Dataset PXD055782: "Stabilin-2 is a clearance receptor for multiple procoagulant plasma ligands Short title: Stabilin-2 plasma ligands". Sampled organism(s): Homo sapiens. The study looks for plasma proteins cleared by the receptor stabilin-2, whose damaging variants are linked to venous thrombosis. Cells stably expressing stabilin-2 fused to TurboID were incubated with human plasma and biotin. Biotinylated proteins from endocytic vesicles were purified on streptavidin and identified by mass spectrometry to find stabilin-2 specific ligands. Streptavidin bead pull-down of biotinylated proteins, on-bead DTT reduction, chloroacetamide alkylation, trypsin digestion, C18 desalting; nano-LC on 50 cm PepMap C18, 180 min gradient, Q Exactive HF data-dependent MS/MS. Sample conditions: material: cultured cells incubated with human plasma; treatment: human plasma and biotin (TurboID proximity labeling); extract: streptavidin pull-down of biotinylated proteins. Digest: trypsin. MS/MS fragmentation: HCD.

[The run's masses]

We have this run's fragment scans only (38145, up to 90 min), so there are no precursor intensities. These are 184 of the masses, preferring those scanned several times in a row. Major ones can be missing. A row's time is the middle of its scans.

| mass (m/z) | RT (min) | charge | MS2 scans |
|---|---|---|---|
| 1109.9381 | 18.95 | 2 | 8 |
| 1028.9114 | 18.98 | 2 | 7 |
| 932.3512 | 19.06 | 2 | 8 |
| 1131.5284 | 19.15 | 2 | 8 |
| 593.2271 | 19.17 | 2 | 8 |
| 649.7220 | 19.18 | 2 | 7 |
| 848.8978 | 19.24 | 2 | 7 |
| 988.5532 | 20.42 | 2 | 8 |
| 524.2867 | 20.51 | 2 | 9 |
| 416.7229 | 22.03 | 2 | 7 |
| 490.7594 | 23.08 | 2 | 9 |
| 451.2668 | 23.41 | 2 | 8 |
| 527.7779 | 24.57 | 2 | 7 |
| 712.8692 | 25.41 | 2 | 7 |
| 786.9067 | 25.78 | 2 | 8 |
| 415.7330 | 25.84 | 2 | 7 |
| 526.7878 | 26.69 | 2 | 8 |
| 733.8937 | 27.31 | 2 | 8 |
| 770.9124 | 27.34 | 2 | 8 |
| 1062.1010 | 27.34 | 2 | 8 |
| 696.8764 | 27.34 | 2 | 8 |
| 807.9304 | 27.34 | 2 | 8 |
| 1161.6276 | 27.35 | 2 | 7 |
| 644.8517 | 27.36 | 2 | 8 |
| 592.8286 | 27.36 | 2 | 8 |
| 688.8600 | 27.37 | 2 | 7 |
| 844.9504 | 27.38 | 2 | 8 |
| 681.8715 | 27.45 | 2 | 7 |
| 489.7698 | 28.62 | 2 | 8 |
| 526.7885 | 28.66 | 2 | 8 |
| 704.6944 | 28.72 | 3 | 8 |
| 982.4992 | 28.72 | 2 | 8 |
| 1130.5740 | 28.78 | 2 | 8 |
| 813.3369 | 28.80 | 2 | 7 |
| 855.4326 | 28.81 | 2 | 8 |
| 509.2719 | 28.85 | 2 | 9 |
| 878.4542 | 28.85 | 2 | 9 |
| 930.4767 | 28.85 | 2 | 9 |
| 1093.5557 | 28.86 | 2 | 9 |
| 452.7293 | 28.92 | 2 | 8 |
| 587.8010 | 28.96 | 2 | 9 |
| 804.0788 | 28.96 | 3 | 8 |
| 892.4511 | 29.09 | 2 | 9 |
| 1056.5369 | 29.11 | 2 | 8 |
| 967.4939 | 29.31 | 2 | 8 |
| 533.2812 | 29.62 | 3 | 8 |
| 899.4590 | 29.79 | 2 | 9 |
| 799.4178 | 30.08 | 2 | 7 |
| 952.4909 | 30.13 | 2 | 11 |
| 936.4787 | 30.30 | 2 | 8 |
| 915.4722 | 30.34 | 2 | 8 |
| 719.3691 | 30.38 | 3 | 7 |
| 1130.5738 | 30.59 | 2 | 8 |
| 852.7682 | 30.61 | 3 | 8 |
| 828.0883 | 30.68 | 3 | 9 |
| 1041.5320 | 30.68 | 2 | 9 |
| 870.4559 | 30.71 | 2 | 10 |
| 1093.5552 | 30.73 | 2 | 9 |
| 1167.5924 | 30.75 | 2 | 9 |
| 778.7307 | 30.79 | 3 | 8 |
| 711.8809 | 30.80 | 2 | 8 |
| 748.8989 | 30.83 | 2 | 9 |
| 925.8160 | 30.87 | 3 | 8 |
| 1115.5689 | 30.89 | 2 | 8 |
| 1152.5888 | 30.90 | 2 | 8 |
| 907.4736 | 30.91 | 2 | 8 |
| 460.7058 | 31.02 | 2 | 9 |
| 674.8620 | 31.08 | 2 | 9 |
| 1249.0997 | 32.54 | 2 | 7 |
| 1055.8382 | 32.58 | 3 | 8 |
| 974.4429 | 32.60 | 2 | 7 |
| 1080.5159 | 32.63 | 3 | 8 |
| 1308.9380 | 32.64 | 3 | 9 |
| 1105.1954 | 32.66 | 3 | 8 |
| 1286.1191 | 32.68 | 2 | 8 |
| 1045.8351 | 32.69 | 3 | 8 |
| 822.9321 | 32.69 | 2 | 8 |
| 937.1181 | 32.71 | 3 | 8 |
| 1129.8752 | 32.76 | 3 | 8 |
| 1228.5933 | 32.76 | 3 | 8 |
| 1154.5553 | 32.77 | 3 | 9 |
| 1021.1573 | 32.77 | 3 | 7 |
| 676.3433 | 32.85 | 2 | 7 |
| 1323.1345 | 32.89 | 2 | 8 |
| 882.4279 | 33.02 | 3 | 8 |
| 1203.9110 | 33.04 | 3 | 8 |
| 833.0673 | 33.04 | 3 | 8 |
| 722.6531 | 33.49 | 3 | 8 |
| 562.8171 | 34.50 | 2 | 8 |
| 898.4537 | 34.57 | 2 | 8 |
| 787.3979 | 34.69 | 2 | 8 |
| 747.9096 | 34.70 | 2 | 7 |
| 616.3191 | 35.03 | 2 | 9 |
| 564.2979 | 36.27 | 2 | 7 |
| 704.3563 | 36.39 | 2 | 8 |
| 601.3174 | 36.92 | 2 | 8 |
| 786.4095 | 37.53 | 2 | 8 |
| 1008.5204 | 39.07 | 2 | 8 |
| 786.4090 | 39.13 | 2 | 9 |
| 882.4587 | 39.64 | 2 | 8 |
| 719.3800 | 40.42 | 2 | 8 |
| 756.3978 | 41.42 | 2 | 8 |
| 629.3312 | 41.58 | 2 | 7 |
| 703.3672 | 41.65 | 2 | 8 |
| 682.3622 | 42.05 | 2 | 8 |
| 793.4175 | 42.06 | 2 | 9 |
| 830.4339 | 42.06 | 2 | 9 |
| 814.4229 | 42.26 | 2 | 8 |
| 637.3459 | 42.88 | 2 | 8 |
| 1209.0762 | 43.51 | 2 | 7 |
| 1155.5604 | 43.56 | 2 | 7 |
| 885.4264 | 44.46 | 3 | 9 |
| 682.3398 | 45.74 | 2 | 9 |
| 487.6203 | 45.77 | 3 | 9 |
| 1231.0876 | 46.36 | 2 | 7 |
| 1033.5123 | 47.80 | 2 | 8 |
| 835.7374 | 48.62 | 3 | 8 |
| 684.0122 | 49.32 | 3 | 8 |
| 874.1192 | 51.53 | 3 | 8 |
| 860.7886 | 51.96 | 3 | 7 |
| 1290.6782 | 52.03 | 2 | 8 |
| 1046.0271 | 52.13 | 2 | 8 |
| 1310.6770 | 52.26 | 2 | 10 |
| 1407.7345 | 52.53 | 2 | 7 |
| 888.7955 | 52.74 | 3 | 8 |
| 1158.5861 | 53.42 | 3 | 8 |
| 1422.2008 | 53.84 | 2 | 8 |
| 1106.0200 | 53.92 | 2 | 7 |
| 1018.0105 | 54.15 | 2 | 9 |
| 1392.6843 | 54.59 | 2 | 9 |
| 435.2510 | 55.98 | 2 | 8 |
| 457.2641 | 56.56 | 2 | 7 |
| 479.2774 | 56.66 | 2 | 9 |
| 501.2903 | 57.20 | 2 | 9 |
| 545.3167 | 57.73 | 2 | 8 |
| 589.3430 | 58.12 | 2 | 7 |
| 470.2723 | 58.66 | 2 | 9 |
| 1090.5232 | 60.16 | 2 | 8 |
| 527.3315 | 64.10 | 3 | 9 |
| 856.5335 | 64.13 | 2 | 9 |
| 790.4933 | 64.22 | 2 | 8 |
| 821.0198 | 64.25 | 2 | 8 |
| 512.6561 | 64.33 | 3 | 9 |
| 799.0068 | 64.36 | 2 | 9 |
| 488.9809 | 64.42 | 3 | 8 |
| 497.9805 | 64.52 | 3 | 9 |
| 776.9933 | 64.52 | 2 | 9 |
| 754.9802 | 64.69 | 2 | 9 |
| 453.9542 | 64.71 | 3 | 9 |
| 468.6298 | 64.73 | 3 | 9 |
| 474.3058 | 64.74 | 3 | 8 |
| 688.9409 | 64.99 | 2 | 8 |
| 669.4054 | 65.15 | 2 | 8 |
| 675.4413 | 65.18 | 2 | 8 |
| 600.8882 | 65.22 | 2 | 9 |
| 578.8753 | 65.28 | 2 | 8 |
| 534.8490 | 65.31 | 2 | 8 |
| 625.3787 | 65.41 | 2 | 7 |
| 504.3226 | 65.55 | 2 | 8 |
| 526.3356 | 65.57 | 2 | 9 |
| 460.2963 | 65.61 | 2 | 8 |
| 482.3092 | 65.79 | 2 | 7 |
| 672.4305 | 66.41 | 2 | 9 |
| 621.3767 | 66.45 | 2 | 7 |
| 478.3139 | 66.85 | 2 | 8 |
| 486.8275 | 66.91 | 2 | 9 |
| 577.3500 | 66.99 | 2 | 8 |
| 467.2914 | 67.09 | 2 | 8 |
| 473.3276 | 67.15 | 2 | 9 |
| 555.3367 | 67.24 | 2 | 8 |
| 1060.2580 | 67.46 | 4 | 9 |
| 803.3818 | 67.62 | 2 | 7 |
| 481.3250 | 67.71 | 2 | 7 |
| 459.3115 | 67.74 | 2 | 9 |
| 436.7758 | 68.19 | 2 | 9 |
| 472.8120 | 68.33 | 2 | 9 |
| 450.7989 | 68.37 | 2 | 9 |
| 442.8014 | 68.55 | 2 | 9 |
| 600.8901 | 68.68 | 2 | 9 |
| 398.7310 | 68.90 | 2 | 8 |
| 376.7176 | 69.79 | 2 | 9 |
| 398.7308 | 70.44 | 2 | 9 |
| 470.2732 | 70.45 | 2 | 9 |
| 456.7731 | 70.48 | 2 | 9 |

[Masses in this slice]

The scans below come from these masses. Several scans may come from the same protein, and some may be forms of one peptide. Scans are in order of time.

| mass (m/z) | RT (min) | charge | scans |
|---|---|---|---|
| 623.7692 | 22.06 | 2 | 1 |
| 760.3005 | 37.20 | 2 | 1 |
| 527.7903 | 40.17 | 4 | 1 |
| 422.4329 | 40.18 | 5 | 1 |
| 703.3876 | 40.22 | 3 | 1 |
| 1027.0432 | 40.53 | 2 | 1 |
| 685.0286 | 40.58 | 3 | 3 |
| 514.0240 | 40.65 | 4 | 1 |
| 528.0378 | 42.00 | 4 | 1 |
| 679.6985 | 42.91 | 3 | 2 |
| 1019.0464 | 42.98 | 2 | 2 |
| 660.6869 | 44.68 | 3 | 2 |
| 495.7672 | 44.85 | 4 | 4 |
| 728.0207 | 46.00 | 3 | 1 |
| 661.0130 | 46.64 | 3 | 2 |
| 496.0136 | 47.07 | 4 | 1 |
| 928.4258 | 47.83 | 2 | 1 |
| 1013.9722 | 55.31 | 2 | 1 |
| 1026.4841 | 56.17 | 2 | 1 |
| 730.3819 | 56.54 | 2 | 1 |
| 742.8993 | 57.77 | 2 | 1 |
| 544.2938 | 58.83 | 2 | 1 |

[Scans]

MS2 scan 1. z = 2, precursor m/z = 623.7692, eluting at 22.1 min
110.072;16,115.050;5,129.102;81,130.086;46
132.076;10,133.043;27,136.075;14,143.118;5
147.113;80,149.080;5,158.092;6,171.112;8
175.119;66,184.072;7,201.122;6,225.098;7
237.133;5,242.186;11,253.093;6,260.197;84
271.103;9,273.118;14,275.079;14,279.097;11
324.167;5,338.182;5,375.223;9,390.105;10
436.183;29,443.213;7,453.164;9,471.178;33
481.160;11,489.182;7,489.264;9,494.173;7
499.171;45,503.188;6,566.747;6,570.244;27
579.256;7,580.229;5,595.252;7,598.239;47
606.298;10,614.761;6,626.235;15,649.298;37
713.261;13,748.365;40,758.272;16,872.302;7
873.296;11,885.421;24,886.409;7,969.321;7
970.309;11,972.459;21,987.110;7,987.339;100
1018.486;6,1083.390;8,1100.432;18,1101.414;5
Candidate: GGC(cam)SHVC(cam)NDLK
Chance of being right: 99%
Fragment annotation: 987.339: b_9 | 260.197: y_2 | 129.102: y_1-H2O | 147.113: y_1 | 598.239: b_6 | 130.086: y_1-NH3 | 499.171: b_5 | 748.365: y_6 | 649.298: y_5 | 471.178: a_5 | 570.244: a_6 | 133.043: immonium C(cam) | 885.421: y_7 | 972.459: y_8 | 1100.432: b_10 | 110.072: immonium H | 758.272: b_7 | 275.079: b_3 | 970.309: b_9-NH3 | 242.186: y_2-H2O | 481.160: b_5-H2O | 390.105: int C(cam)ND | 375.223: y_3 | 489.264: y_4 | 1083.390: b_10-NH3 | 443.213: y_7^2+ | 494.173: b_9^2+ | 969.321: b_9-H2O | 595.252: y_10^2+ | 225.098: int SH | 566.747: y_9^2+ | 503.188: int C(cam)NDL | 614.761: precursor-H2O^2+ | 237.133: int HV | 115.050: b_2 | 324.167: int SHV | 580.229: b_6-H2O

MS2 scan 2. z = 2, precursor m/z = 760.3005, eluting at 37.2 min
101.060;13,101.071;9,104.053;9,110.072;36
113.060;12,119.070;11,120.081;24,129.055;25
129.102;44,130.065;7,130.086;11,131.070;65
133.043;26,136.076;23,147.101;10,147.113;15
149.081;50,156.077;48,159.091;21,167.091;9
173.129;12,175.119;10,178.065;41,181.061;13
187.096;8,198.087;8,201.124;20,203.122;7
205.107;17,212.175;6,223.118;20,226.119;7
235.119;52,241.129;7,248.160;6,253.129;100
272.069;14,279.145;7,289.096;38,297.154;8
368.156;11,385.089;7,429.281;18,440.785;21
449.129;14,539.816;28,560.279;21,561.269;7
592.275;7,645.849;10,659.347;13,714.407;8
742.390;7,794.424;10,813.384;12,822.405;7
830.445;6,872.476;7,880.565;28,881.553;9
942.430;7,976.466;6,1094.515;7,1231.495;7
Candidate: C(cam)QC(cam)EEGFQLDPH
Chance of being right: 99%
Fragment annotation: 253.129: y_2 | 235.119: y_2-H2O | 156.077: y_1 | 289.096: b_2 | 110.072: immonium H | 133.043: a_1 | 120.081: immonium F | 272.069: b_2-NH3 | 449.129: b_3 | 813.384: y_7 | 368.156: y_3 | 101.071: immonium Q | 1231.495: y_10 | 942.430: y_8 | 592.275: y_5-NH3

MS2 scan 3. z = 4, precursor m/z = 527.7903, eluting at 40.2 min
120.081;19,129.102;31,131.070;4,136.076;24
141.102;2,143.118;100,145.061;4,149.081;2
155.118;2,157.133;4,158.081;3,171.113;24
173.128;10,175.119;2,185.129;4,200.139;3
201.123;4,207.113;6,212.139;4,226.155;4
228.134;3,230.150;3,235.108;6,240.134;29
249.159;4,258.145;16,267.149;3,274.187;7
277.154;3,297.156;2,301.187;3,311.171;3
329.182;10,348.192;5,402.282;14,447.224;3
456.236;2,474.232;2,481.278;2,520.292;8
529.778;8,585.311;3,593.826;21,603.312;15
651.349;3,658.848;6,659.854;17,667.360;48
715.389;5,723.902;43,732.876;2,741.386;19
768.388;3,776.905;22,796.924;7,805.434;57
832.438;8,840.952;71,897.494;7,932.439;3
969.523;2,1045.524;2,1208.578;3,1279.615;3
Candidate: AVGSIAYLFFTNRHEVRK
Chance of being right: 99%
Fragment annotation: 143.118: a_2 | 840.952: y_13^2+ | 805.434: y_12^2+ | 667.360: y_10^2+ | 723.902: y_11^2+ | 129.102: y_1-H2O | 240.134: int GSI-H2O | 136.076: immonium Y | 171.113: b_2 | 593.826: y_9^2+ | 120.081: immonium F | 258.145: int GSI | 402.282: y_3 | 329.182: int GSIA | 173.128: int SI-CO | 520.292: y_8^2+ | 832.438: y_13-NH3^2+ | 897.494: y_14^2+ | 796.924: y_12-NH3^2+ | 235.108: int AY | 207.113: int AY-CO | 658.848: y_10-NH3^2+ | 715.389: y_11-NH3^2+ | 348.192: int IAY | 201.123: int SI | 249.159: int YL-CO | 185.129: int IA | 157.133: int IA-CO | 145.061: int GS | 585.311: y_9-NH3^2+ | 277.154: int YL | 200.139: a_3 | 228.134: b_3 | 969.523: y_16^2+ | 481.278: b_6-H2O | 297.156: b_4-H2O

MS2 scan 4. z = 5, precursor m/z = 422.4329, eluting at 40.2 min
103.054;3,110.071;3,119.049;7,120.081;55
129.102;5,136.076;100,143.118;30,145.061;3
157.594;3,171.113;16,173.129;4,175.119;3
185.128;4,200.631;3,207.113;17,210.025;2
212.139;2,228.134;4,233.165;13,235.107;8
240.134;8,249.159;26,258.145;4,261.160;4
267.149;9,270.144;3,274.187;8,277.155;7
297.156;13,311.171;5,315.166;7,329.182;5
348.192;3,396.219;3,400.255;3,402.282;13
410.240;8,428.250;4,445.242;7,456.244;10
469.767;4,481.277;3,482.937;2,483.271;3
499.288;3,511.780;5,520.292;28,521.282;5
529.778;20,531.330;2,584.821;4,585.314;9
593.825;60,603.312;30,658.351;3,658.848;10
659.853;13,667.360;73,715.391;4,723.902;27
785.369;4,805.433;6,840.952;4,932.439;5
The same neutral mass as scan 3, in a different charge state and at about the same time. The peaks in common include scan 3's b_3, y_3, y_8^2+, y_9^2+, y_10^2+, y_11^2+, y_12^2+ and y_13^2+.
Candidate: AVGSIAYLFFTNRHEVRK
Chance of being right: 99%
Fragment annotation: 136.076: immonium Y | 667.360: y_10^2+ | 593.825: y_9^2+ | 120.081: immonium F | 143.118: a_2 | 520.292: y_8^2+ | 723.902: y_11^2+ | 249.159: int YL-CO | 207.113: int AY-CO | 171.113: b_2 | 297.156: b_4-H2O | 402.282: y_3 | 233.165: int LF-CO | 658.848: y_10-NH3^2+ | 585.314: y_9-NH3^2+ | 235.107: int AY | 410.240: b_5-H2O | 240.134: int GSI-H2O | 315.166: b_4 | 445.242: y_10^3+ | 277.155: int YL | 805.433: y_12^2+ | 329.182: int GSIA | 511.780: y_8-NH3^2+ | 129.102: y_1-H2O | 261.160: int LF | 584.821: y_9-H2O^2+ | 469.767: y_7^2+ | 840.952: y_13^2+ | 428.250: b_5 | 228.134: b_3 | 258.145: int GSI | 715.391: y_11-NH3^2+ | 185.128: int IA | 110.071: immonium H | 396.219: y_9^3+ | 145.061: int GS | 481.277: b_6-H2O | 348.192: int IAY | 400.255: a_5 | 483.271: y_11^3+ isotope | 658.351: y_10-H2O^2+ | 499.288: b_6 | 531.330: y_4 | 482.937: y_11^3+

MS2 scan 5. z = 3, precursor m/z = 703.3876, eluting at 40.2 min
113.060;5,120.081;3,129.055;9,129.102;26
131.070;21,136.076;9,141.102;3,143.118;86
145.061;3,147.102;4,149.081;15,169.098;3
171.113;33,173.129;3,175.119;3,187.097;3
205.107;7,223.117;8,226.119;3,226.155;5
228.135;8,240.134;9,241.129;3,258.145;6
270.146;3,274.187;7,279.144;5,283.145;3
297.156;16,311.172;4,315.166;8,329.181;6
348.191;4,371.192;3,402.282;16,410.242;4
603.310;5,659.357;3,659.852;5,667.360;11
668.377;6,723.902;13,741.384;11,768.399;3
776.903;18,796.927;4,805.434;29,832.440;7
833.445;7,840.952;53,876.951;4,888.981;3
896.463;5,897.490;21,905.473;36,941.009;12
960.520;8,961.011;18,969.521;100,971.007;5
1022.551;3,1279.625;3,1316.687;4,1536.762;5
Same neutral mass as scan 3, at another charge and at about the same time. The peaks in common include that scan's b_3, y_3, y_10^2+, y_11^2+, y_12^2+, y_13^2+, y_14^2+ and y_16^2+.
Candidate: AVGSIAYLFFTNRHEVRK
Chance of being right: 99%
Fragment annotation: 969.521: y_16^2+ | 143.118: a_2 | 840.952: y_13^2+ | 171.113: b_2 | 805.434: y_12^2+ | 129.102: y_1-H2O | 897.490: y_14^2+ | 961.011: y_16-NH3^2+ | 402.282: y_3 | 297.156: b_4-H2O | 723.902: y_11^2+ | 941.009: y_15^2+ | 667.360: y_10^2+ | 240.134: int GSI-H2O | 136.076: immonium Y | 315.166: b_4 | 960.520: y_16-H2O^2+ | 228.135: b_3 | 832.440: y_13-NH3^2+ | 329.181: int GSIA | 258.145: int GSI | 668.377: y_5 | 1316.687: y_10-NH3 | 796.927: y_12-NH3^2+ | 348.191: int IAY | 410.242: b_5-H2O | 120.081: immonium F | 888.981: y_14-NH3^2+ | 145.061: int GS | 1022.551: y_8-NH3

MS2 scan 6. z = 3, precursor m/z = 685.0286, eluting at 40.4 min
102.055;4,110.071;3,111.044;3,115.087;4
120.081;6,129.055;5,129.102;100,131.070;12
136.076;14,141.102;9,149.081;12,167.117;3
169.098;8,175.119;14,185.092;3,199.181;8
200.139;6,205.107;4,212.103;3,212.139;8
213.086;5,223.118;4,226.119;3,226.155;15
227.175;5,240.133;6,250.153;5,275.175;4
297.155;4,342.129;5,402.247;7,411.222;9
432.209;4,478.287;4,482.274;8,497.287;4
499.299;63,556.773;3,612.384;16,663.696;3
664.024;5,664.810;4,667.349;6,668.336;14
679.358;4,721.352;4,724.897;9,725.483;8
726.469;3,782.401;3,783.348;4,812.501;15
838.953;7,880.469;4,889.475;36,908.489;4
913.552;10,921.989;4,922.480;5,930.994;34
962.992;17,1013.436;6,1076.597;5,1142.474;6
Candidate: KM(ox)TLDRSEYTSLIPNLR
Chance of being right: 99%
Fragment annotation: 499.299: y_4 | 889.475: y_15^2+ | 930.994: y_16-CH4SO^2+ | 962.992: y_16^2+ | 612.384: y_5 | 812.501: y_7 | 136.076: immonium Y | 175.119: y_1 | 913.552: y_8 | 724.897: y_12^2+ | 199.181: int LI-CO | 212.139: b_2-CH4SO | 482.274: y_4-NH3 | 402.247: y_3 | 838.953: y_14^2+ | 664.024: precursor-CH4SO^3+ isotope | 250.153: y_4^2+ | 227.175: int LI | 880.469: y_15-H2O^2+ | 679.358: precursor-NH3^3+ | 102.055: immonium E | 664.810: b_11^2+ | 721.352: b_12^2+ | 212.103: int PN | 663.696: precursor-CH4SO^3+

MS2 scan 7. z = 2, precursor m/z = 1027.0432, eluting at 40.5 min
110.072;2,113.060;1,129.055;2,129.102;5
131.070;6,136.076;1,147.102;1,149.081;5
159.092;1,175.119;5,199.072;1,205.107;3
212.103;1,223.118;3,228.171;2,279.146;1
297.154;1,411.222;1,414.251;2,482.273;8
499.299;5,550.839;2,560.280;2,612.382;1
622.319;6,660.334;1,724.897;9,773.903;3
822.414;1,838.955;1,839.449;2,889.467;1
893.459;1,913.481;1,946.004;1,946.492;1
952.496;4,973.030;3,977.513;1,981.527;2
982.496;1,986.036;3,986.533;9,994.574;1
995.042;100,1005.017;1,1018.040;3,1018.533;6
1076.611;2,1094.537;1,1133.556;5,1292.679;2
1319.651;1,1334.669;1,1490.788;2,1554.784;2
The same neutral mass as scan 6, at another charge and at about the same time. Recurring here: scan 6's y_1, y_4, y_5, y_12^2+ and y_14^2+.
Candidate: KM(ox)TLDRSEYTSLIPNLR
Chance of being right: 99%
Fragment annotation: 995.042: precursor-CH4SO^2+ | 724.897: y_12^2+ | 482.273: y_4-NH3 | 1018.533: precursor-NH3^2+ | 499.299: y_4 | 175.119: y_1 | 1018.040: precursor-H2O^2+ | 773.903: y_13-NH3^2+ | 1076.611: y_9 | 1292.679: y_11 | 1490.788: b_13-CH4SO | 1554.784: b_13 | 612.382: y_5 | 136.076: immonium Y | 838.955: y_14^2+

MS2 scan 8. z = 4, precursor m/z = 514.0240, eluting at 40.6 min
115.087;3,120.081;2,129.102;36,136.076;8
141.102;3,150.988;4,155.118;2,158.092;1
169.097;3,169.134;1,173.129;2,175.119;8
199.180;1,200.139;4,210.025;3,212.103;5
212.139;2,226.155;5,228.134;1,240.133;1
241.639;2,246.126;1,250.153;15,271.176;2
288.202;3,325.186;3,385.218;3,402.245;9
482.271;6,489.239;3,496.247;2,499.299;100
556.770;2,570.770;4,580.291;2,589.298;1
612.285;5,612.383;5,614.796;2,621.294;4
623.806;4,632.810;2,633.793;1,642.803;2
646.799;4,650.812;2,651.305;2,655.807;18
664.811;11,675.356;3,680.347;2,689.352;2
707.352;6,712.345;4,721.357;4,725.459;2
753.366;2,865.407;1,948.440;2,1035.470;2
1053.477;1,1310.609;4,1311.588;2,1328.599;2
Same neutral mass as scan 6, in a different charge state and at about the same time. The peaks in common include that scan's b_11^2+, b_12^2+, y_1, y_3, y_4, y_4^2+ and y_5.
Candidate: KM(ox)TLDRSEYTSLIPNLR
Chance of being right: 99%
Fragment annotation: 499.299: y_4 | 655.807: b_11-H2O^2+ | 250.153: y_4^2+ | 664.811: b_11^2+ | 402.245: y_3 | 136.076: immonium Y | 175.119: y_1 | 482.271: y_4-NH3 | 212.103: int PN | 612.383: y_5 | 612.285: b_10-H2O^2+ | 621.294: b_10^2+ | 721.357: b_12^2+ | 712.345: b_12-H2O^2+ | 1310.609: b_11-H2O | 570.770: b_9^2+ | 200.139: int NL-CO | 288.202: y_2 | 385.218: y_3-NH3 | 489.239: b_8^2+ | 325.186: int IPN | 271.176: y_2-NH3 | 241.639: y_4-NH3^2+ | 212.139: b_2-CH4SO | 1311.588: b_11-NH3 | 725.459: y_6 | 589.298: b_15^3+ | 158.092: y_1-NH3 | 228.134: int NL

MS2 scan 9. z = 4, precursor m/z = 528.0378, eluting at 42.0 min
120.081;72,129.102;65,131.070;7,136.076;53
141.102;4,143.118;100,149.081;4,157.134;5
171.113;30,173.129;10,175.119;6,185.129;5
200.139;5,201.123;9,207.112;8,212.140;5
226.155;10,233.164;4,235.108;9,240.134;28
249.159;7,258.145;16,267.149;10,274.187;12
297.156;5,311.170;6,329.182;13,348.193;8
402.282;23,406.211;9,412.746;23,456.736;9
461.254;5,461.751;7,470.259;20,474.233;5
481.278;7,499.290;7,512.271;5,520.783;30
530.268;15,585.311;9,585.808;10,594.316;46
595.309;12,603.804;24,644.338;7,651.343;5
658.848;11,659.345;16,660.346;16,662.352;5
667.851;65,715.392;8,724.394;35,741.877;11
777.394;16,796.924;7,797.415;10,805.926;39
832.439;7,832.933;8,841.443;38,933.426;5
Relative to scan 5, this peptide measures about 0.98 Da heavier. Shared peaks include that scan's b_2 and y_3. Moved by the same mass, divided by the ion's charge: scan 5's y_10^2+ to 667.851, y_11^2+ to 724.394, y_12^2+ to 805.926, y_13^2+ to 841.443.
Candidate: AVGSIAYLFFTN(deam)RHEVRK
Chance of being right: 98%
Fragment annotation: 143.118: a_2 | 120.081: immonium F | 129.102: y_1-H2O | 667.851: y_10^2+ | 136.076: immonium Y | 594.316: y_9^2+ | 805.926: y_12^2+ | 841.443: y_13^2+ | 724.394: y_11^2+ | 171.113: b_2 | 520.783: y_8^2+ | 240.134: int GSI-H2O | 402.282: y_3 | 412.746: y_6^2+ | 470.259: y_7^2+ | 258.145: int GSI | 659.345: y_10-NH3^2+ | 329.182: int GSIA | 658.848: y_10-H2O^2+ | 797.415: y_12-NH3^2+ | 585.808: y_9-NH3^2+ | 173.129: int SI-CO | 235.108: int AY | 585.311: y_9-H2O^2+ | 201.123: int SI | 832.933: y_13-NH3^2+ | 207.112: int AY-CO | 715.392: y_11-H2O^2+ | 348.193: int IAY | 832.439: y_13-H2O^2+ | 481.278: b_6-H2O | 461.751: y_7-NH3^2+ | 499.290: b_6 | 796.924: y_12-H2O^2+ | 644.338: b_7-H2O | 461.254: y_7-H2O^2+ | 662.352: b_7 | 185.129: int IA | 200.139: a_3 | 512.271: y_8-NH3^2+ | 297.156: b_4-H2O | 157.134: int IA-CO

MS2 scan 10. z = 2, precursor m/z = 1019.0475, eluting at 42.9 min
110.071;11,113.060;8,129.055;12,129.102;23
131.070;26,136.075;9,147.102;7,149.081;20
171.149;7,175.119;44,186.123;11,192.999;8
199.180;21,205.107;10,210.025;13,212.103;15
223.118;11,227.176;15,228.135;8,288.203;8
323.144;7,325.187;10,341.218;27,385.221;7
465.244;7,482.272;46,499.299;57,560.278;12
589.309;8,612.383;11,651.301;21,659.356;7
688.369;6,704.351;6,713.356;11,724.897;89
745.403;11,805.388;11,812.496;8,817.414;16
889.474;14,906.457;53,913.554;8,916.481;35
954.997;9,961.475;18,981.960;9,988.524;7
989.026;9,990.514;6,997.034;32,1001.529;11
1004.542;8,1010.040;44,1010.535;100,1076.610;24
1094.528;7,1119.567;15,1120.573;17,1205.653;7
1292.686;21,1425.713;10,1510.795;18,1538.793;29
Relative to scan 6, this peptide measures about 15.98 Da lighter. The peaks in common include that scan's y_1, y_4, y_5, y_7, y_8, y_12^2+ and y_15^2+. Shifted by that mass, divided by the ion's charge: that scan's b_12^2+ to 713.356, y_16^2+ to 954.997.
Candidate: KMTLDRSEYTSLIPNLR
Chance of being right: 99%
Fragment annotation: 1010.535: precursor-NH3^2+ | 724.897: y_12^2+ | 499.299: y_4 | 482.272: y_4-NH3 | 1010.040: precursor-H2O^2+ | 175.119: y_1 | 1538.793: b_13 | 1076.610: y_9 | 1292.686: y_11 | 199.180: int LI-CO | 961.475: b_8 | 1510.795: a_13 | 227.176: int LI | 212.103: int PN | 889.474: y_15^2+ | 745.403: b_6 | 612.383: y_5 | 713.356: b_12^2+ | 325.187: int IPN | 1425.713: b_12 | 136.075: immonium Y | 954.997: y_16^2+ | 288.203: y_2 | 812.496: y_7 | 228.135: int NL | 913.554: y_8 | 385.221: y_3-NH3 | 1205.653: y_10 | 704.351: b_12-H2O^2+

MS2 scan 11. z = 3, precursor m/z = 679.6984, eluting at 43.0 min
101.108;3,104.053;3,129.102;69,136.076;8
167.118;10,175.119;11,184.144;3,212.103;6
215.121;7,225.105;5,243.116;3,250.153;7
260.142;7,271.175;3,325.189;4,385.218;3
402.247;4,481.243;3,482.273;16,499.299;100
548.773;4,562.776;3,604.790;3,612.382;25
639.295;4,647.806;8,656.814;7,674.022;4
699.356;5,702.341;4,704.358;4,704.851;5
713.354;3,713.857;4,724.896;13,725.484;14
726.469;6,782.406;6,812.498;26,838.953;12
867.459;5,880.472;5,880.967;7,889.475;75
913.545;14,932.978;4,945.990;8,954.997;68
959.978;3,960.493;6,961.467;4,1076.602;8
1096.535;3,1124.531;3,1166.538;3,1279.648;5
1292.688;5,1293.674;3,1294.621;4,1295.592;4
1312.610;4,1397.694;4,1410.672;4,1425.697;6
The same neutral mass as scan 10, at another charge and at about the same time. Shared peaks include scan 10's y_5, y_7, y_8, y_9, y_11, y_12^2+, y_15^2+ and y_16^2+.
Candidate: KMTLDRSEYTSLIPNLR
Chance of being right: 99%
Fragment annotation: 499.299: y_4 | 889.475: y_15^2+ | 954.997: y_16^2+ | 812.498: y_7 | 612.382: y_5 | 482.273: y_4-NH3 | 913.545: y_8 | 724.896: y_12^2+ | 838.953: y_14^2+ | 175.119: y_1 | 1076.602: y_9 | 945.990: y_16-H2O^2+ | 136.076: immonium Y | 647.806: b_11-H2O^2+ | 260.142: b_2 | 250.153: y_4^2+ | 656.814: b_11^2+ | 880.967: y_15-NH3^2+ | 212.103: int PN | 1425.697: b_12 | 782.406: y_13^2+ | 1292.688: y_11 | 880.472: y_15-H2O^2+ | 704.851: b_12-NH3^2+ | 325.189: int IPN | 704.358: b_12-H2O^2+ | 674.022: precursor-NH3^3+ | 402.247: y_3 | 713.857: b_12^2+ isotope | 961.467: b_8 | 1295.592: b_11-NH3 | 1294.621: b_11-H2O | 1312.610: b_11 | 271.175: y_2-NH3 | 385.218: y_3-NH3 | 713.354: b_12^2+ | 104.053: immonium M | 243.116: b_2-NH3 | 562.776: b_9^2+ | 1124.531: b_9 | 481.243: b_8^2+ | 604.790: b_10-NH3^2+ | 101.108: a_1

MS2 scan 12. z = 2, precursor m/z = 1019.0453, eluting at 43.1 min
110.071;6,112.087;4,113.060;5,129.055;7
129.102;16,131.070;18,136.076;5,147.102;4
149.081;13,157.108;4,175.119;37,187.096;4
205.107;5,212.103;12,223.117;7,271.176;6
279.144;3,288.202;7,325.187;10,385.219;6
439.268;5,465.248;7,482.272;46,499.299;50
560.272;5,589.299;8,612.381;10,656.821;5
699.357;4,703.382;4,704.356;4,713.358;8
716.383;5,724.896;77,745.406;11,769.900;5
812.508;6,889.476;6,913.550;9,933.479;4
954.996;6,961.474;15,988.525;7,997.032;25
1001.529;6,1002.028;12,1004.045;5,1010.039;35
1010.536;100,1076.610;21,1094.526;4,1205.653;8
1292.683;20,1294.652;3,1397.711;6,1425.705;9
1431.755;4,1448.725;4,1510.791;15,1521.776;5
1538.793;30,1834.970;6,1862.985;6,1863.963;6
Same neutral mass as scan 11, at another charge and at about the same time. The peaks in common include scan 11's y_5, y_7, y_8, y_9, y_11, y_12^2+, y_15^2+ and y_16^2+.
Candidate: KMTLDRSEYTSLIPNLR
Chance of being right: 99%
Fragment annotation: 1010.536: precursor-NH3^2+ | 724.896: y_12^2+ | 499.299: y_4 | 482.272: y_4-NH3 | 175.119: y_1 | 1010.039: precursor-H2O^2+ | 1538.793: b_13 | 1076.610: y_9 | 1292.683: y_11 | 961.474: b_8 | 1510.791: a_13 | 212.103: int PN | 745.406: b_6 | 325.187: int IPN | 612.381: y_5 | 913.550: y_8 | 1425.705: b_12 | 589.299: b_5 | 713.358: b_12^2+ | 1205.653: y_10 | 288.202: y_2 | 889.476: y_15^2+ | 954.996: y_16^2+ | 385.219: y_3-NH3 | 1397.711: a_12 | 1862.985: b_16 | 1834.970: a_16 | 812.508: y_7 | 271.176: y_2-NH3 | 1521.776: b_13-NH3 | 656.821: b_11^2+ | 136.076: immonium Y | 716.383: y_12-NH3^2+ | 769.900: b_13^2+ | 704.356: b_12-H2O^2+ | 1431.755: y_12-NH3 | 933.479: a_8 | 157.108: y_1-H2O | 112.087: immonium R-NH3

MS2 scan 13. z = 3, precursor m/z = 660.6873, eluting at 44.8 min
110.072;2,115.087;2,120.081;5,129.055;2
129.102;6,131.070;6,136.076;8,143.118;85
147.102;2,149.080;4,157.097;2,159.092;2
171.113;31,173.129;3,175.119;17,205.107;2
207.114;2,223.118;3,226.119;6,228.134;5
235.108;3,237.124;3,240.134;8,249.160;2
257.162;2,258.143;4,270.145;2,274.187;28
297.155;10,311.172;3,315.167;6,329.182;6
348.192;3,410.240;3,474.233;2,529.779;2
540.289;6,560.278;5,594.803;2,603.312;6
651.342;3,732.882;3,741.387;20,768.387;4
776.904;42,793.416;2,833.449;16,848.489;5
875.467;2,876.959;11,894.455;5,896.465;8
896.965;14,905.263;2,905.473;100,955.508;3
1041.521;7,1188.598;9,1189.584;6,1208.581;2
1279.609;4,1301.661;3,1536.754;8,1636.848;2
Compared with scan 4, the neutral mass is about 128.09 Da lighter. Shared peaks include scan 4's b_2, b_3 and b_4. Moved by the same mass, divided by the ion's charge: scan 4's y_3 to 274.187 (y_2 here), y_9^2+ to 529.779 (y_8^2+ here), y_10^2+ to 603.312 (y_9^2+ here), y_12^2+ to 741.387 (y_11^2+ here), y_13^2+ to 776.904 (y_12^2+ here).
Candidate: AVGSIAYLFFTNRHEVR
Chance of being right: 99%
Fragment annotation: 905.473: y_15^2+ | 143.118: a_2 | 776.904: y_12^2+ | 171.113: b_2 | 274.187: y_2 | 741.387: y_11^2+ | 175.119: y_1 | 833.449: y_13^2+ | 896.965: y_15-NH3^2+ | 876.959: y_14^2+ | 297.155: b_4-H2O | 1188.598: y_9-NH3 | 136.076: immonium Y | 240.134: int GSI-H2O | 896.465: y_15-H2O^2+ | 1041.521: y_8-NH3 | 315.167: b_4 | 129.102: int VG-CO | 540.289: y_4 | 329.182: int GSIA | 603.312: y_9^2+ | 228.134: b_3 | 894.455: y_7-NH3 | 120.081: immonium F | 258.143: int GSI | 768.387: y_12-NH3^2+ | 235.108: int AY | 348.192: int IAY | 410.240: b_5-H2O | 651.342: y_10-NH3^2+ | 594.803: y_9-NH3^2+ | 157.097: int VG | 529.779: y_8^2+ | 207.114: int AY-CO | 257.162: y_2-NH3 | 110.072: immonium H

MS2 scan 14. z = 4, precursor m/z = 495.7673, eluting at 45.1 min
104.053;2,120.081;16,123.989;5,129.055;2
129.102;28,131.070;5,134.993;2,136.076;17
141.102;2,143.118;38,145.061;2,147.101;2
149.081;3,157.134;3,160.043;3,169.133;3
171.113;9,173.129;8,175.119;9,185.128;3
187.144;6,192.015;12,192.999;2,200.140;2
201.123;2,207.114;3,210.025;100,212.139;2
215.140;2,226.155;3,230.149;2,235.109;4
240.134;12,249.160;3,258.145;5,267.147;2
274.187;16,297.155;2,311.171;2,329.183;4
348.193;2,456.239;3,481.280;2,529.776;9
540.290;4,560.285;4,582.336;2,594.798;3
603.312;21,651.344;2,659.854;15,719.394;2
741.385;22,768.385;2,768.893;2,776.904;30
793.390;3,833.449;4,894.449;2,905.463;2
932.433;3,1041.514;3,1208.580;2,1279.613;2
Same neutral mass as scan 13, in a different charge state and at about the same time. Shared peaks include that scan's y_2, y_4, y_8^2+, y_9^2+, y_11^2+, y_12^2+, y_13^2+ and y_15^2+.
Candidate: AVGSIAYLFFTNRHEVR
Chance of being right: 98%
Fragment annotation: 143.118: a_2 | 776.904: y_12^2+ | 741.385: y_11^2+ | 603.312: y_9^2+ | 136.076: immonium Y | 274.187: y_2 | 120.081: immonium F | 659.854: y_10^2+ | 240.134: int GSI-H2O | 171.113: b_2 | 175.119: y_1 | 529.776: y_8^2+ | 173.129: int SI-CO | 258.145: int GSI | 329.183: int GSIA | 235.109: int AY | 833.449: y_13^2+ | 540.290: y_4 | 207.114: int AY-CO | 456.239: y_7^2+ | 594.798: y_9-NH3^2+ | 185.128: int IA | 157.134: int IA-CO | 1041.514: y_8-NH3 | 894.449: y_7-NH3 | 145.061: int GS | 201.123: int SI | 348.193: int IAY | 297.155: b_4-H2O | 768.893: y_12-NH3^2+ isotope | 200.140: a_3 | 768.385: y_12-NH3^2+ | 651.344: y_10-NH3^2+ | 905.463: y_15^2+ | 481.280: b_6-H2O

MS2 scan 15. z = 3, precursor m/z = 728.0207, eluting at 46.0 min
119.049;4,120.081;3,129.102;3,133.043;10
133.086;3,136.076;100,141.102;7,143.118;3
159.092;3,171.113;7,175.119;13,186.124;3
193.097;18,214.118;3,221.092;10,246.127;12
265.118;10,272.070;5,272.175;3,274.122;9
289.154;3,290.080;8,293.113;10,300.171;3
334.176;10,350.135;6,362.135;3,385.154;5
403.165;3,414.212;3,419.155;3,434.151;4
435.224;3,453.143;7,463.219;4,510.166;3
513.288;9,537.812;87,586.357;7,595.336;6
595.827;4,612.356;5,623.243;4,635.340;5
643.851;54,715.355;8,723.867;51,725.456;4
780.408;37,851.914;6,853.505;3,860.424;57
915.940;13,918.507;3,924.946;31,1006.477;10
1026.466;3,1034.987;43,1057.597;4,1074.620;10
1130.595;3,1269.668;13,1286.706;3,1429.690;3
Candidate: IGYEC(cam)LC(cam)PDGFQLVAQRR
Chance of being right: 99%
Fragment annotation: 136.076: immonium Y | 537.812: y_9^2+ | 860.424: y_14^2+ | 643.851: y_11^2+ | 723.867: y_12^2+ | 1034.987: y_17^2+ | 780.408: y_13^2+ | 924.946: y_15^2+ | 193.097: int GY-CO | 915.940: y_15-H2O^2+ | 175.119: y_1 | 1269.668: y_11-NH3 | 246.127: int C(cam)L-CO | 1074.620: y_9 | 1006.477: y_16^2+ | 221.092: int GY | 293.113: int YE | 334.176: b_3 | 265.118: int YE-CO | 133.043: immonium C(cam) | 274.122: int C(cam)L | 513.288: y_4-NH3 | 290.080: int EC(cam) | 715.355: y_12-NH3^2+ | 171.113: b_2 | 453.143: int YEC(cam) | 350.135: int GYE | 851.914: y_14-NH3^2+ | 635.340: y_11-NH3^2+ | 385.154: int EC(cam)L-H2O | 272.070: int EC(cam)-H2O | 612.356: y_5-NH3 | 434.151: int C(cam)LC(cam) | 463.219: b_4 | 1057.597: y_9-NH3 | 623.243: b_5 | 435.224: a_4 | 1286.706: y_11 | 1026.466: y_17-NH3^2+ | 853.505: y_7-NH3 | 143.118: a_2 | 510.166: int GYEC(cam) | 1429.690: y_12-NH3 | 403.165: int EC(cam)L | 120.081: immonium F

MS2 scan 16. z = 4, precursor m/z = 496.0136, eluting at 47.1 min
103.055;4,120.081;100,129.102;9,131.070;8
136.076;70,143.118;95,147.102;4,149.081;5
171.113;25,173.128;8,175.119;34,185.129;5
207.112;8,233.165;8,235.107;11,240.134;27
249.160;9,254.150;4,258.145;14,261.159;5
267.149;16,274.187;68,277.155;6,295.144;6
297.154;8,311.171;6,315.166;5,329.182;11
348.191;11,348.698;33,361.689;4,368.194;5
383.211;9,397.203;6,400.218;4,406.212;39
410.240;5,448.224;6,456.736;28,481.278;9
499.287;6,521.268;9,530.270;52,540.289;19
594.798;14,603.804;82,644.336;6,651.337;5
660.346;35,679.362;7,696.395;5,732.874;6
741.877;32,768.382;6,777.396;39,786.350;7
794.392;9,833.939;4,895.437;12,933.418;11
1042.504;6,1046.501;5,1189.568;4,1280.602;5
Against scan 14, the neutral mass is about 0.99 Da heavier. The peaks in common include scan 14's b_2, y_1, y_2 and y_4. Moved by the same mass, divided by the ion's charge: that scan's y_7^2+ to 456.736, y_8^2+ to 530.270, y_9^2+ to 603.804, y_10^2+ to 660.346, y_11^2+ to 741.877.
Candidate: AVGSIAYLFFTN(deam)RHEVR
Chance of being right: 99%
Fragment annotation: 120.081: immonium F | 143.118: a_2 | 603.804: y_9^2+ | 136.076: immonium Y | 274.187: y_2 | 530.270: y_8^2+ | 406.212: y_6^2+ | 777.396: y_12^2+ | 660.346: y_10^2+ | 175.119: y_1 | 348.698: y_5^2+ | 741.877: y_11^2+ | 456.736: y_7^2+ | 240.134: int GSI-H2O | 171.113: b_2 | 540.289: y_4 | 267.149: int FF-CO | 258.145: int GSI | 594.798: y_9-H2O^2+ | 895.437: y_7-NH3 | 329.182: int GSIA | 235.107: int AY | 348.191: int IAY | 249.160: int YL-CO | 481.278: b_6-H2O | 794.392: y_6-NH3 | 521.268: y_8-H2O^2+ | 233.165: int LF-CO | 297.154: b_4-H2O | 207.112: int AY-CO | 679.362: y_5-NH3 | 499.287: b_6 | 397.203: y_6-H2O^2+ | 732.874: y_11-H2O^2+ | 644.336: b_7-H2O | 448.224: y_7-NH3^2+ | 295.144: int FF | 277.155: int YL | 1042.504: y_8-NH3 | 410.240: b_5-H2O | 261.159: int LF | 696.395: y_5 | 651.337: y_10-H2O^2+ | 185.129: int IA | 315.166: b_4 | 1189.568: y_9-NH3 | 833.939: y_13^2+

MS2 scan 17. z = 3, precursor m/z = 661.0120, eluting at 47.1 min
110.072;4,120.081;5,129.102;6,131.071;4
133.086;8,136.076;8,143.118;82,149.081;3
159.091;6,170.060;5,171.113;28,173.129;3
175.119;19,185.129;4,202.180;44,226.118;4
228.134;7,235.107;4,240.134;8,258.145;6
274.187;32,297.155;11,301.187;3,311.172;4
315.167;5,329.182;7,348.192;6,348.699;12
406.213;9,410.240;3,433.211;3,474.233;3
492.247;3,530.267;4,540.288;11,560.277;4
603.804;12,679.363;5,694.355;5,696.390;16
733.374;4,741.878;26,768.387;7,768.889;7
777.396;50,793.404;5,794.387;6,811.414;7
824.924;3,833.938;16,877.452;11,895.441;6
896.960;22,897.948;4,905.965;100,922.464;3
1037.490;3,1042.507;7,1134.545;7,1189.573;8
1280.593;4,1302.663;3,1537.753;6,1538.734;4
Same neutral mass as scan 16, in a different charge state and at about the same time. The peaks in common include that scan's y_5, y_5^2+, y_6^2+, y_8^2+, y_9^2+, y_11^2+, y_12^2+ and y_13^2+.
Candidate: AVGSIAYLFFTN(deam)RHEVR
Chance of being right: 99%
Fragment annotation: 905.965: y_15^2+ | 143.118: a_2 | 777.396: y_12^2+ | 274.187: y_2 | 171.113: b_2 | 741.878: y_11^2+ | 896.960: y_15-H2O^2+ | 175.119: y_1 | 833.938: y_13^2+ | 696.390: y_5 | 603.804: y_9^2+ | 348.699: y_5^2+ | 877.452: y_14^2+ | 297.155: b_4-H2O | 540.288: y_4 | 406.213: y_6^2+ | 240.134: int GSI-H2O | 136.076: immonium Y | 1189.573: y_9-NH3 | 329.182: int GSIA | 1042.507: y_8-NH3 | 768.889: y_12-NH3^2+ | 228.134: b_3 | 768.387: y_12-H2O^2+ | 811.414: y_6 | 895.441: y_7-NH3 | 258.145: int GSI | 794.387: y_6-NH3 | 348.192: int IAY | 315.167: b_4 | 793.404: y_6-H2O | 679.363: y_5-NH3 | 120.081: immonium F | 235.107: int AY | 530.267: y_8^2+ | 185.129: int IA | 110.072: immonium H | 410.240: b_5-H2O | 1302.663: y_10-NH3

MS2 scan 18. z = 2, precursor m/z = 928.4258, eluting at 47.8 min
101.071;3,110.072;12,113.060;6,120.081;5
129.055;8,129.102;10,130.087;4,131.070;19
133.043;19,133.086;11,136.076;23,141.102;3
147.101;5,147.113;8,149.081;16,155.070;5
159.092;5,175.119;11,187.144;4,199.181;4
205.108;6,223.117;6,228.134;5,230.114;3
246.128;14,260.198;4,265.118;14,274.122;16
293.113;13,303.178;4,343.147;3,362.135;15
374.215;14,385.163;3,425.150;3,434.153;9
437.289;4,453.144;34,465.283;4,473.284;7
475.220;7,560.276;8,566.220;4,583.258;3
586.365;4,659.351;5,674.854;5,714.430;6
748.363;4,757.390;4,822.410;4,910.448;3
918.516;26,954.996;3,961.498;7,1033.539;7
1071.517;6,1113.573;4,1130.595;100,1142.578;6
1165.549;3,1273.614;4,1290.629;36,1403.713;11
Candidate: YEC(cam)LC(cam)PDGFQLVAQR
Chance of being right: 99%
Fragment annotation: 1130.595: y_10 | 1290.629: y_11 | 453.144: b_3 | 918.516: y_8 | 136.076: immonium Y | 133.043: immonium C(cam) | 274.122: int C(cam)L | 246.128: int C(cam)L-CO | 374.215: y_3 | 265.118: a_2 | 293.113: b_2 | 175.119: y_1 | 1403.713: y_12 | 434.153: int C(cam)LC(cam) | 1033.539: y_9 | 473.284: y_4 | 714.430: y_6 | 120.081: immonium F | 1113.573: y_10-NH3 | 586.365: y_5 | 303.178: y_2 | 101.071: immonium Q | 425.150: a_3

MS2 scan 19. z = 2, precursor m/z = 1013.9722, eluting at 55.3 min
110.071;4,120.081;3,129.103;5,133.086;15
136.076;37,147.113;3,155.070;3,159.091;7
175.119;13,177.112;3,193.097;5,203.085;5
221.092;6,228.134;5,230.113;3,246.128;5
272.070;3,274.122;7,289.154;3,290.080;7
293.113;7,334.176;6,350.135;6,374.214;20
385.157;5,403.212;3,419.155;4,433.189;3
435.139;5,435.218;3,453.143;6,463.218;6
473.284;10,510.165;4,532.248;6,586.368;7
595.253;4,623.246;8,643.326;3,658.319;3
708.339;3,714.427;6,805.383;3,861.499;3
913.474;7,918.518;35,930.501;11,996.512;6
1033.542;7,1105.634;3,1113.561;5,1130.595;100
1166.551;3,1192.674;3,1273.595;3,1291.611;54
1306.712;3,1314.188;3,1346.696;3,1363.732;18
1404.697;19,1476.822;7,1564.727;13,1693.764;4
Candidate: unassigned

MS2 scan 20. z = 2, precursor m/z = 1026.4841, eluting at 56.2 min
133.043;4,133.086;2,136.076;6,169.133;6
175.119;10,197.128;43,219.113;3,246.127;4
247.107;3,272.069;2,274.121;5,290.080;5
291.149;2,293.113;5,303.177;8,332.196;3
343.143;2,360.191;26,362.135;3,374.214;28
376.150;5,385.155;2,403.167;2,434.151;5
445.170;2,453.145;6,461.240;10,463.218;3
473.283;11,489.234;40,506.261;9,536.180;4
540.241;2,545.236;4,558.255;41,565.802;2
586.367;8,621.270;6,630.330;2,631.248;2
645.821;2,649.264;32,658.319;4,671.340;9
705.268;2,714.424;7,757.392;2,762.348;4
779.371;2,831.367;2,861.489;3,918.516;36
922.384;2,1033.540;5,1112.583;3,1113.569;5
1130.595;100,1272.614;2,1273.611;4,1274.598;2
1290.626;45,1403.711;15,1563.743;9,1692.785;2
Relative to scan 18, the neutral mass is about 196.12 Da heavier. The peaks in common include scan 18's y_4, y_5, y_6, y_8, y_9, y_10, y_11 and y_12. Moved by the same mass: that scan's b_2 to 489.234 (b_4 here), b_3 to 649.264 (b_5 here).
Candidate: (+26)-IGYEC(cam)LC(cam)PDGFQLVAQR
Chance of being right: 90%
Fragment annotation: 1130.595: y_10 | 1290.626: y_11 | 197.128: b_2 | 489.234: b_4 | 918.516: y_8 | 649.264: b_5 | 374.214: y_3 | 360.191: b_3 | 1403.711: y_12 | 473.283: y_4 | 461.240: a_4 | 175.119: y_1 | 1563.743: y_13 | 586.367: y_5 | 303.177: y_2 | 714.424: y_6 | 453.145: int YEC(cam) | 136.076: immonium Y | 621.270: a_5 | 169.133: a_2 | 290.080: int EC(cam) | 274.121: int C(cam)L | 1033.540: y_9 | 434.151: int C(cam)LC(cam) | 1113.569: y_10-NH3 | 293.113: int YE | 762.348: b_6 | 133.043: immonium C(cam) | 658.319: int PDGFQL | 246.127: int C(cam)L-CO | 545.236: int PDGFQ | 861.489: y_7 | 332.196: a_3 | 1112.583: y_10-H2O | 1272.614: y_11-H2O | 1692.785: y_14 | 645.821: y_11^2+ | 272.069: int EC(cam)-H2O | 922.384: b_7 | 631.248: b_5-H2O | 403.167: int EC(cam)L | 565.802: y_10^2+ | 385.155: int EC(cam)L-H2O

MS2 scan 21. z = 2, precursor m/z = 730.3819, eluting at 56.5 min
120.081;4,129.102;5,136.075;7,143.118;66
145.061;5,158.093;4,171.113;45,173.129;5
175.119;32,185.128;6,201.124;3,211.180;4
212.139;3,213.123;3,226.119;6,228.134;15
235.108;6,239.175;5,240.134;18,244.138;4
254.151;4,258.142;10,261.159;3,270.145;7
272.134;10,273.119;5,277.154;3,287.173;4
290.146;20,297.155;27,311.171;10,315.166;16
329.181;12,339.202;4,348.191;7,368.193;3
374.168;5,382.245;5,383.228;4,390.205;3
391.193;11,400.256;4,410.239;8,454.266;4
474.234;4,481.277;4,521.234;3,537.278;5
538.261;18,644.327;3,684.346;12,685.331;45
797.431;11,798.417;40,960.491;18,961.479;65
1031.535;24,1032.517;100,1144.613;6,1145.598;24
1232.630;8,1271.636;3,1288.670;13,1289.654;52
Against scan 17, this peptide measures about 521.26 Da lighter. Shared peaks include that scan's b_2, b_3, b_4 and y_1. Shifted by that mass: that scan's y_6 to 290.146 (y_2 here).
Candidate: AVGSIAYLFFTN(deam)R
Chance of being right: 99%
Fragment annotation: 1032.517: y_8 | 143.118: a_2 | 961.479: y_7 | 1289.654: y_11 | 171.113: b_2 | 685.331: y_5 | 798.417: y_6 | 175.119: y_1 | 297.155: b_4-H2O | 1145.598: y_9 | 290.146: y_2 | 538.261: y_4 | 240.134: int GSI-H2O | 315.166: b_4 | 228.134: b_3 | 329.181: int GSIA | 391.193: y_3 | 258.142: int GSI | 272.134: y_2-H2O | 1232.630: y_10 | 410.239: b_5-H2O | 348.191: int IAY | 136.075: immonium Y | 185.128: int IA | 235.108: int AY | 173.129: int SI-CO | 145.061: int GS | 374.168: y_3-NH3 | 273.119: y_2-NH3 | 120.081: immonium F | 287.173: a_4 | 481.277: b_6-H2O | 158.093: y_1-NH3 | 201.124: int SI | 277.154: int YL | 521.234: y_4-NH3 | 1271.636: y_11-H2O | 261.159: int LF

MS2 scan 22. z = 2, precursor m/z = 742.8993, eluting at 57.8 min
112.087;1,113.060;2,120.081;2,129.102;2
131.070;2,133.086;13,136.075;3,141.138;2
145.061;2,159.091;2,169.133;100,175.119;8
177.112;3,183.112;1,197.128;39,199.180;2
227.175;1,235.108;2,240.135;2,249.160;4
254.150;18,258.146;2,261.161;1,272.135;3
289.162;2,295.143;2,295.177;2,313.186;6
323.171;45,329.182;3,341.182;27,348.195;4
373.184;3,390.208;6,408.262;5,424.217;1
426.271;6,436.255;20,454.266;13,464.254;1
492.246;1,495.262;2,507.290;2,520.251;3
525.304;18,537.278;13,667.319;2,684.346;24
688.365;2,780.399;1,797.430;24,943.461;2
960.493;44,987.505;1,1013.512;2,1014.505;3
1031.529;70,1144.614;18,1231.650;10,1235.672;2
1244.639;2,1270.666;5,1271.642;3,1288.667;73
Candidate: (+26)-AVGSIAYLFFTNR
Chance of being right: 85%
Fragment annotation: 169.133: a_2 | 1288.667: y_11 | 1031.529: y_8 | 323.171: b_4-H2O | 960.493: y_7 | 197.128: b_2 | 341.182: b_4 | 797.430: y_6 | 684.346: y_5 | 436.255: b_5-H2O | 254.150: b_3 | 1144.614: y_9 | 525.304: b_6 | 454.266: b_5 | 537.278: y_4 | 1231.650: y_10 | 175.119: y_1 | 390.208: y_3 | 426.271: a_5 | 313.186: a_4 | 1270.666: y_11-H2O | 1271.642: y_11-NH3 | 520.251: y_4-NH3 | 272.135: y_2-NH3 | 1014.505: y_8-NH3 | 136.075: immonium Y | 373.184: y_3-NH3 | 329.182: int GSIA | 289.162: y_2 | 240.135: int GSI-H2O | 688.365: b_7 | 667.319: y_5-NH3 | 507.290: b_6-H2O | 258.146: int GSI | 495.262: int AYLF | 145.061: int GS | 943.461: y_7-NH3 | 235.108: int AY | 295.143: int FF | 120.081: immonium F | 1013.512: y_8-H2O | 780.399: y_6-NH3 | 261.161: int LF | 112.087: immonium R-NH3

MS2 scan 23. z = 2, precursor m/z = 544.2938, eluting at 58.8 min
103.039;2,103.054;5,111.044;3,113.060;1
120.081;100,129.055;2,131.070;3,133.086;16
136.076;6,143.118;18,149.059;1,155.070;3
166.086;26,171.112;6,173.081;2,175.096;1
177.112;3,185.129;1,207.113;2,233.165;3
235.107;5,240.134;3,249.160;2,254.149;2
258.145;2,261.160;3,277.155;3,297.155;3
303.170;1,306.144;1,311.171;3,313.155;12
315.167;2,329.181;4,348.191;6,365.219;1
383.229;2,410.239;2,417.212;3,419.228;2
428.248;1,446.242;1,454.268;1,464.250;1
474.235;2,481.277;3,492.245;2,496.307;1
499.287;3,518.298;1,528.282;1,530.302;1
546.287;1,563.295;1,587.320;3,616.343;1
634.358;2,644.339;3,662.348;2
Relative to scan 4, the neutral mass is about 1020.56 Da lighter. The peaks in common include that scan's b_2, b_4, b_5 and b_6.
Candidate: AVGSIAYLFF
Chance of being right: 99%
Fragment annotation: 120.081: immonium F | 166.086: y_1 | 143.118: a_2 | 313.155: y_2 | 348.191: int IAY | 136.076: immonium Y | 171.112: b_2 | 235.107: int AY | 329.181: int GSIA | 233.165: int LF-CO | 644.339: b_7-H2O | 481.277: b_6-H2O | 499.287: b_6 | 261.160: int LF | 297.155: b_4-H2O | 240.134: int GSI-H2O | 277.155: int YL | 258.145: int GSI | 410.239: b_5-H2O | 249.160: int YL-CO | 207.113: int AY-CO | 662.348: b_7 | 634.358: a_7 | 315.167: b_4 | 428.248: b_5 | 185.129: int IA

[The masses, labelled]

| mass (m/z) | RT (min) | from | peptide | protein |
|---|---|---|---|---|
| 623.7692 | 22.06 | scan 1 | GGC(cam)SHVC(cam)NDLK | LDLR |
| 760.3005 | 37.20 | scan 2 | C(cam)QC(cam)EEGFQLDPH | LDLR |
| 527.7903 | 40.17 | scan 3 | AVGSIAYLFFTNRHEVRK | LDLR |
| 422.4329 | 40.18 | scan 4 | AVGSIAYLFFTNRHEVRK | LDLR |
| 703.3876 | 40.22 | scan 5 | AVGSIAYLFFTNRHEVRK | LDLR |
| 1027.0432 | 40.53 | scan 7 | KM(ox)TLDRSEYTSLIPNLR | LDLR |
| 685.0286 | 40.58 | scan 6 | KM(ox)TLDRSEYTSLIPNLR | LDLR |
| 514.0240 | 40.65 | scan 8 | KM(ox)TLDRSEYTSLIPNLR | LDLR |
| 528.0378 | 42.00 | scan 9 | AVGSIAYLFFTN(deam)RHEVRK | LDLR |
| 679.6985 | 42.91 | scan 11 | KMTLDRSEYTSLIPNLR | LDLR |
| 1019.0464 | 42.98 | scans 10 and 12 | KMTLDRSEYTSLIPNLR | LDLR |
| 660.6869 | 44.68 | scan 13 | AVGSIAYLFFTNRHEVR | LDLR |
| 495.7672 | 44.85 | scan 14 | AVGSIAYLFFTNRHEVR | LDLR |
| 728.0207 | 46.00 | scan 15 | IGYEC(cam)LC(cam)PDGFQLVAQRR | LDLR |
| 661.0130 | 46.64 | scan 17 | AVGSIAYLFFTN(deam)RHEVR | LDLR |
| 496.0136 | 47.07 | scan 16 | AVGSIAYLFFTN(deam)RHEVR | LDLR |
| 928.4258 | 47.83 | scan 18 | YEC(cam)LC(cam)PDGFQLVAQR | LDLR |
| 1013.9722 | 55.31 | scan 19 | unknown | - |
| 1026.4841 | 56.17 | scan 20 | (+26)-IGYEC(cam)LC(cam)PDGFQLVAQR | LDLR |
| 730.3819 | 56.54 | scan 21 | AVGSIAYLFFTN(deam)R | LDLR |
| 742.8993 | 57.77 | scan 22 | (+26)-AVGSIAYLFFTNR | LDLR |
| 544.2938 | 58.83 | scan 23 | AVGSIAYLFF | LDLR |

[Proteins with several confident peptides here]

- Scans 1, 2, 3, 4, 5, 6, 7, 8, 9, 10, 11, 12, 13, 14, 15, 16, 17, 18, 20, 21, 22 and 23: 10 peptides of Low-density lipoprotein receptor (LDLR, P01130). These scans cover residues 323-351, 377-388 and 394-427 of its 860 residues.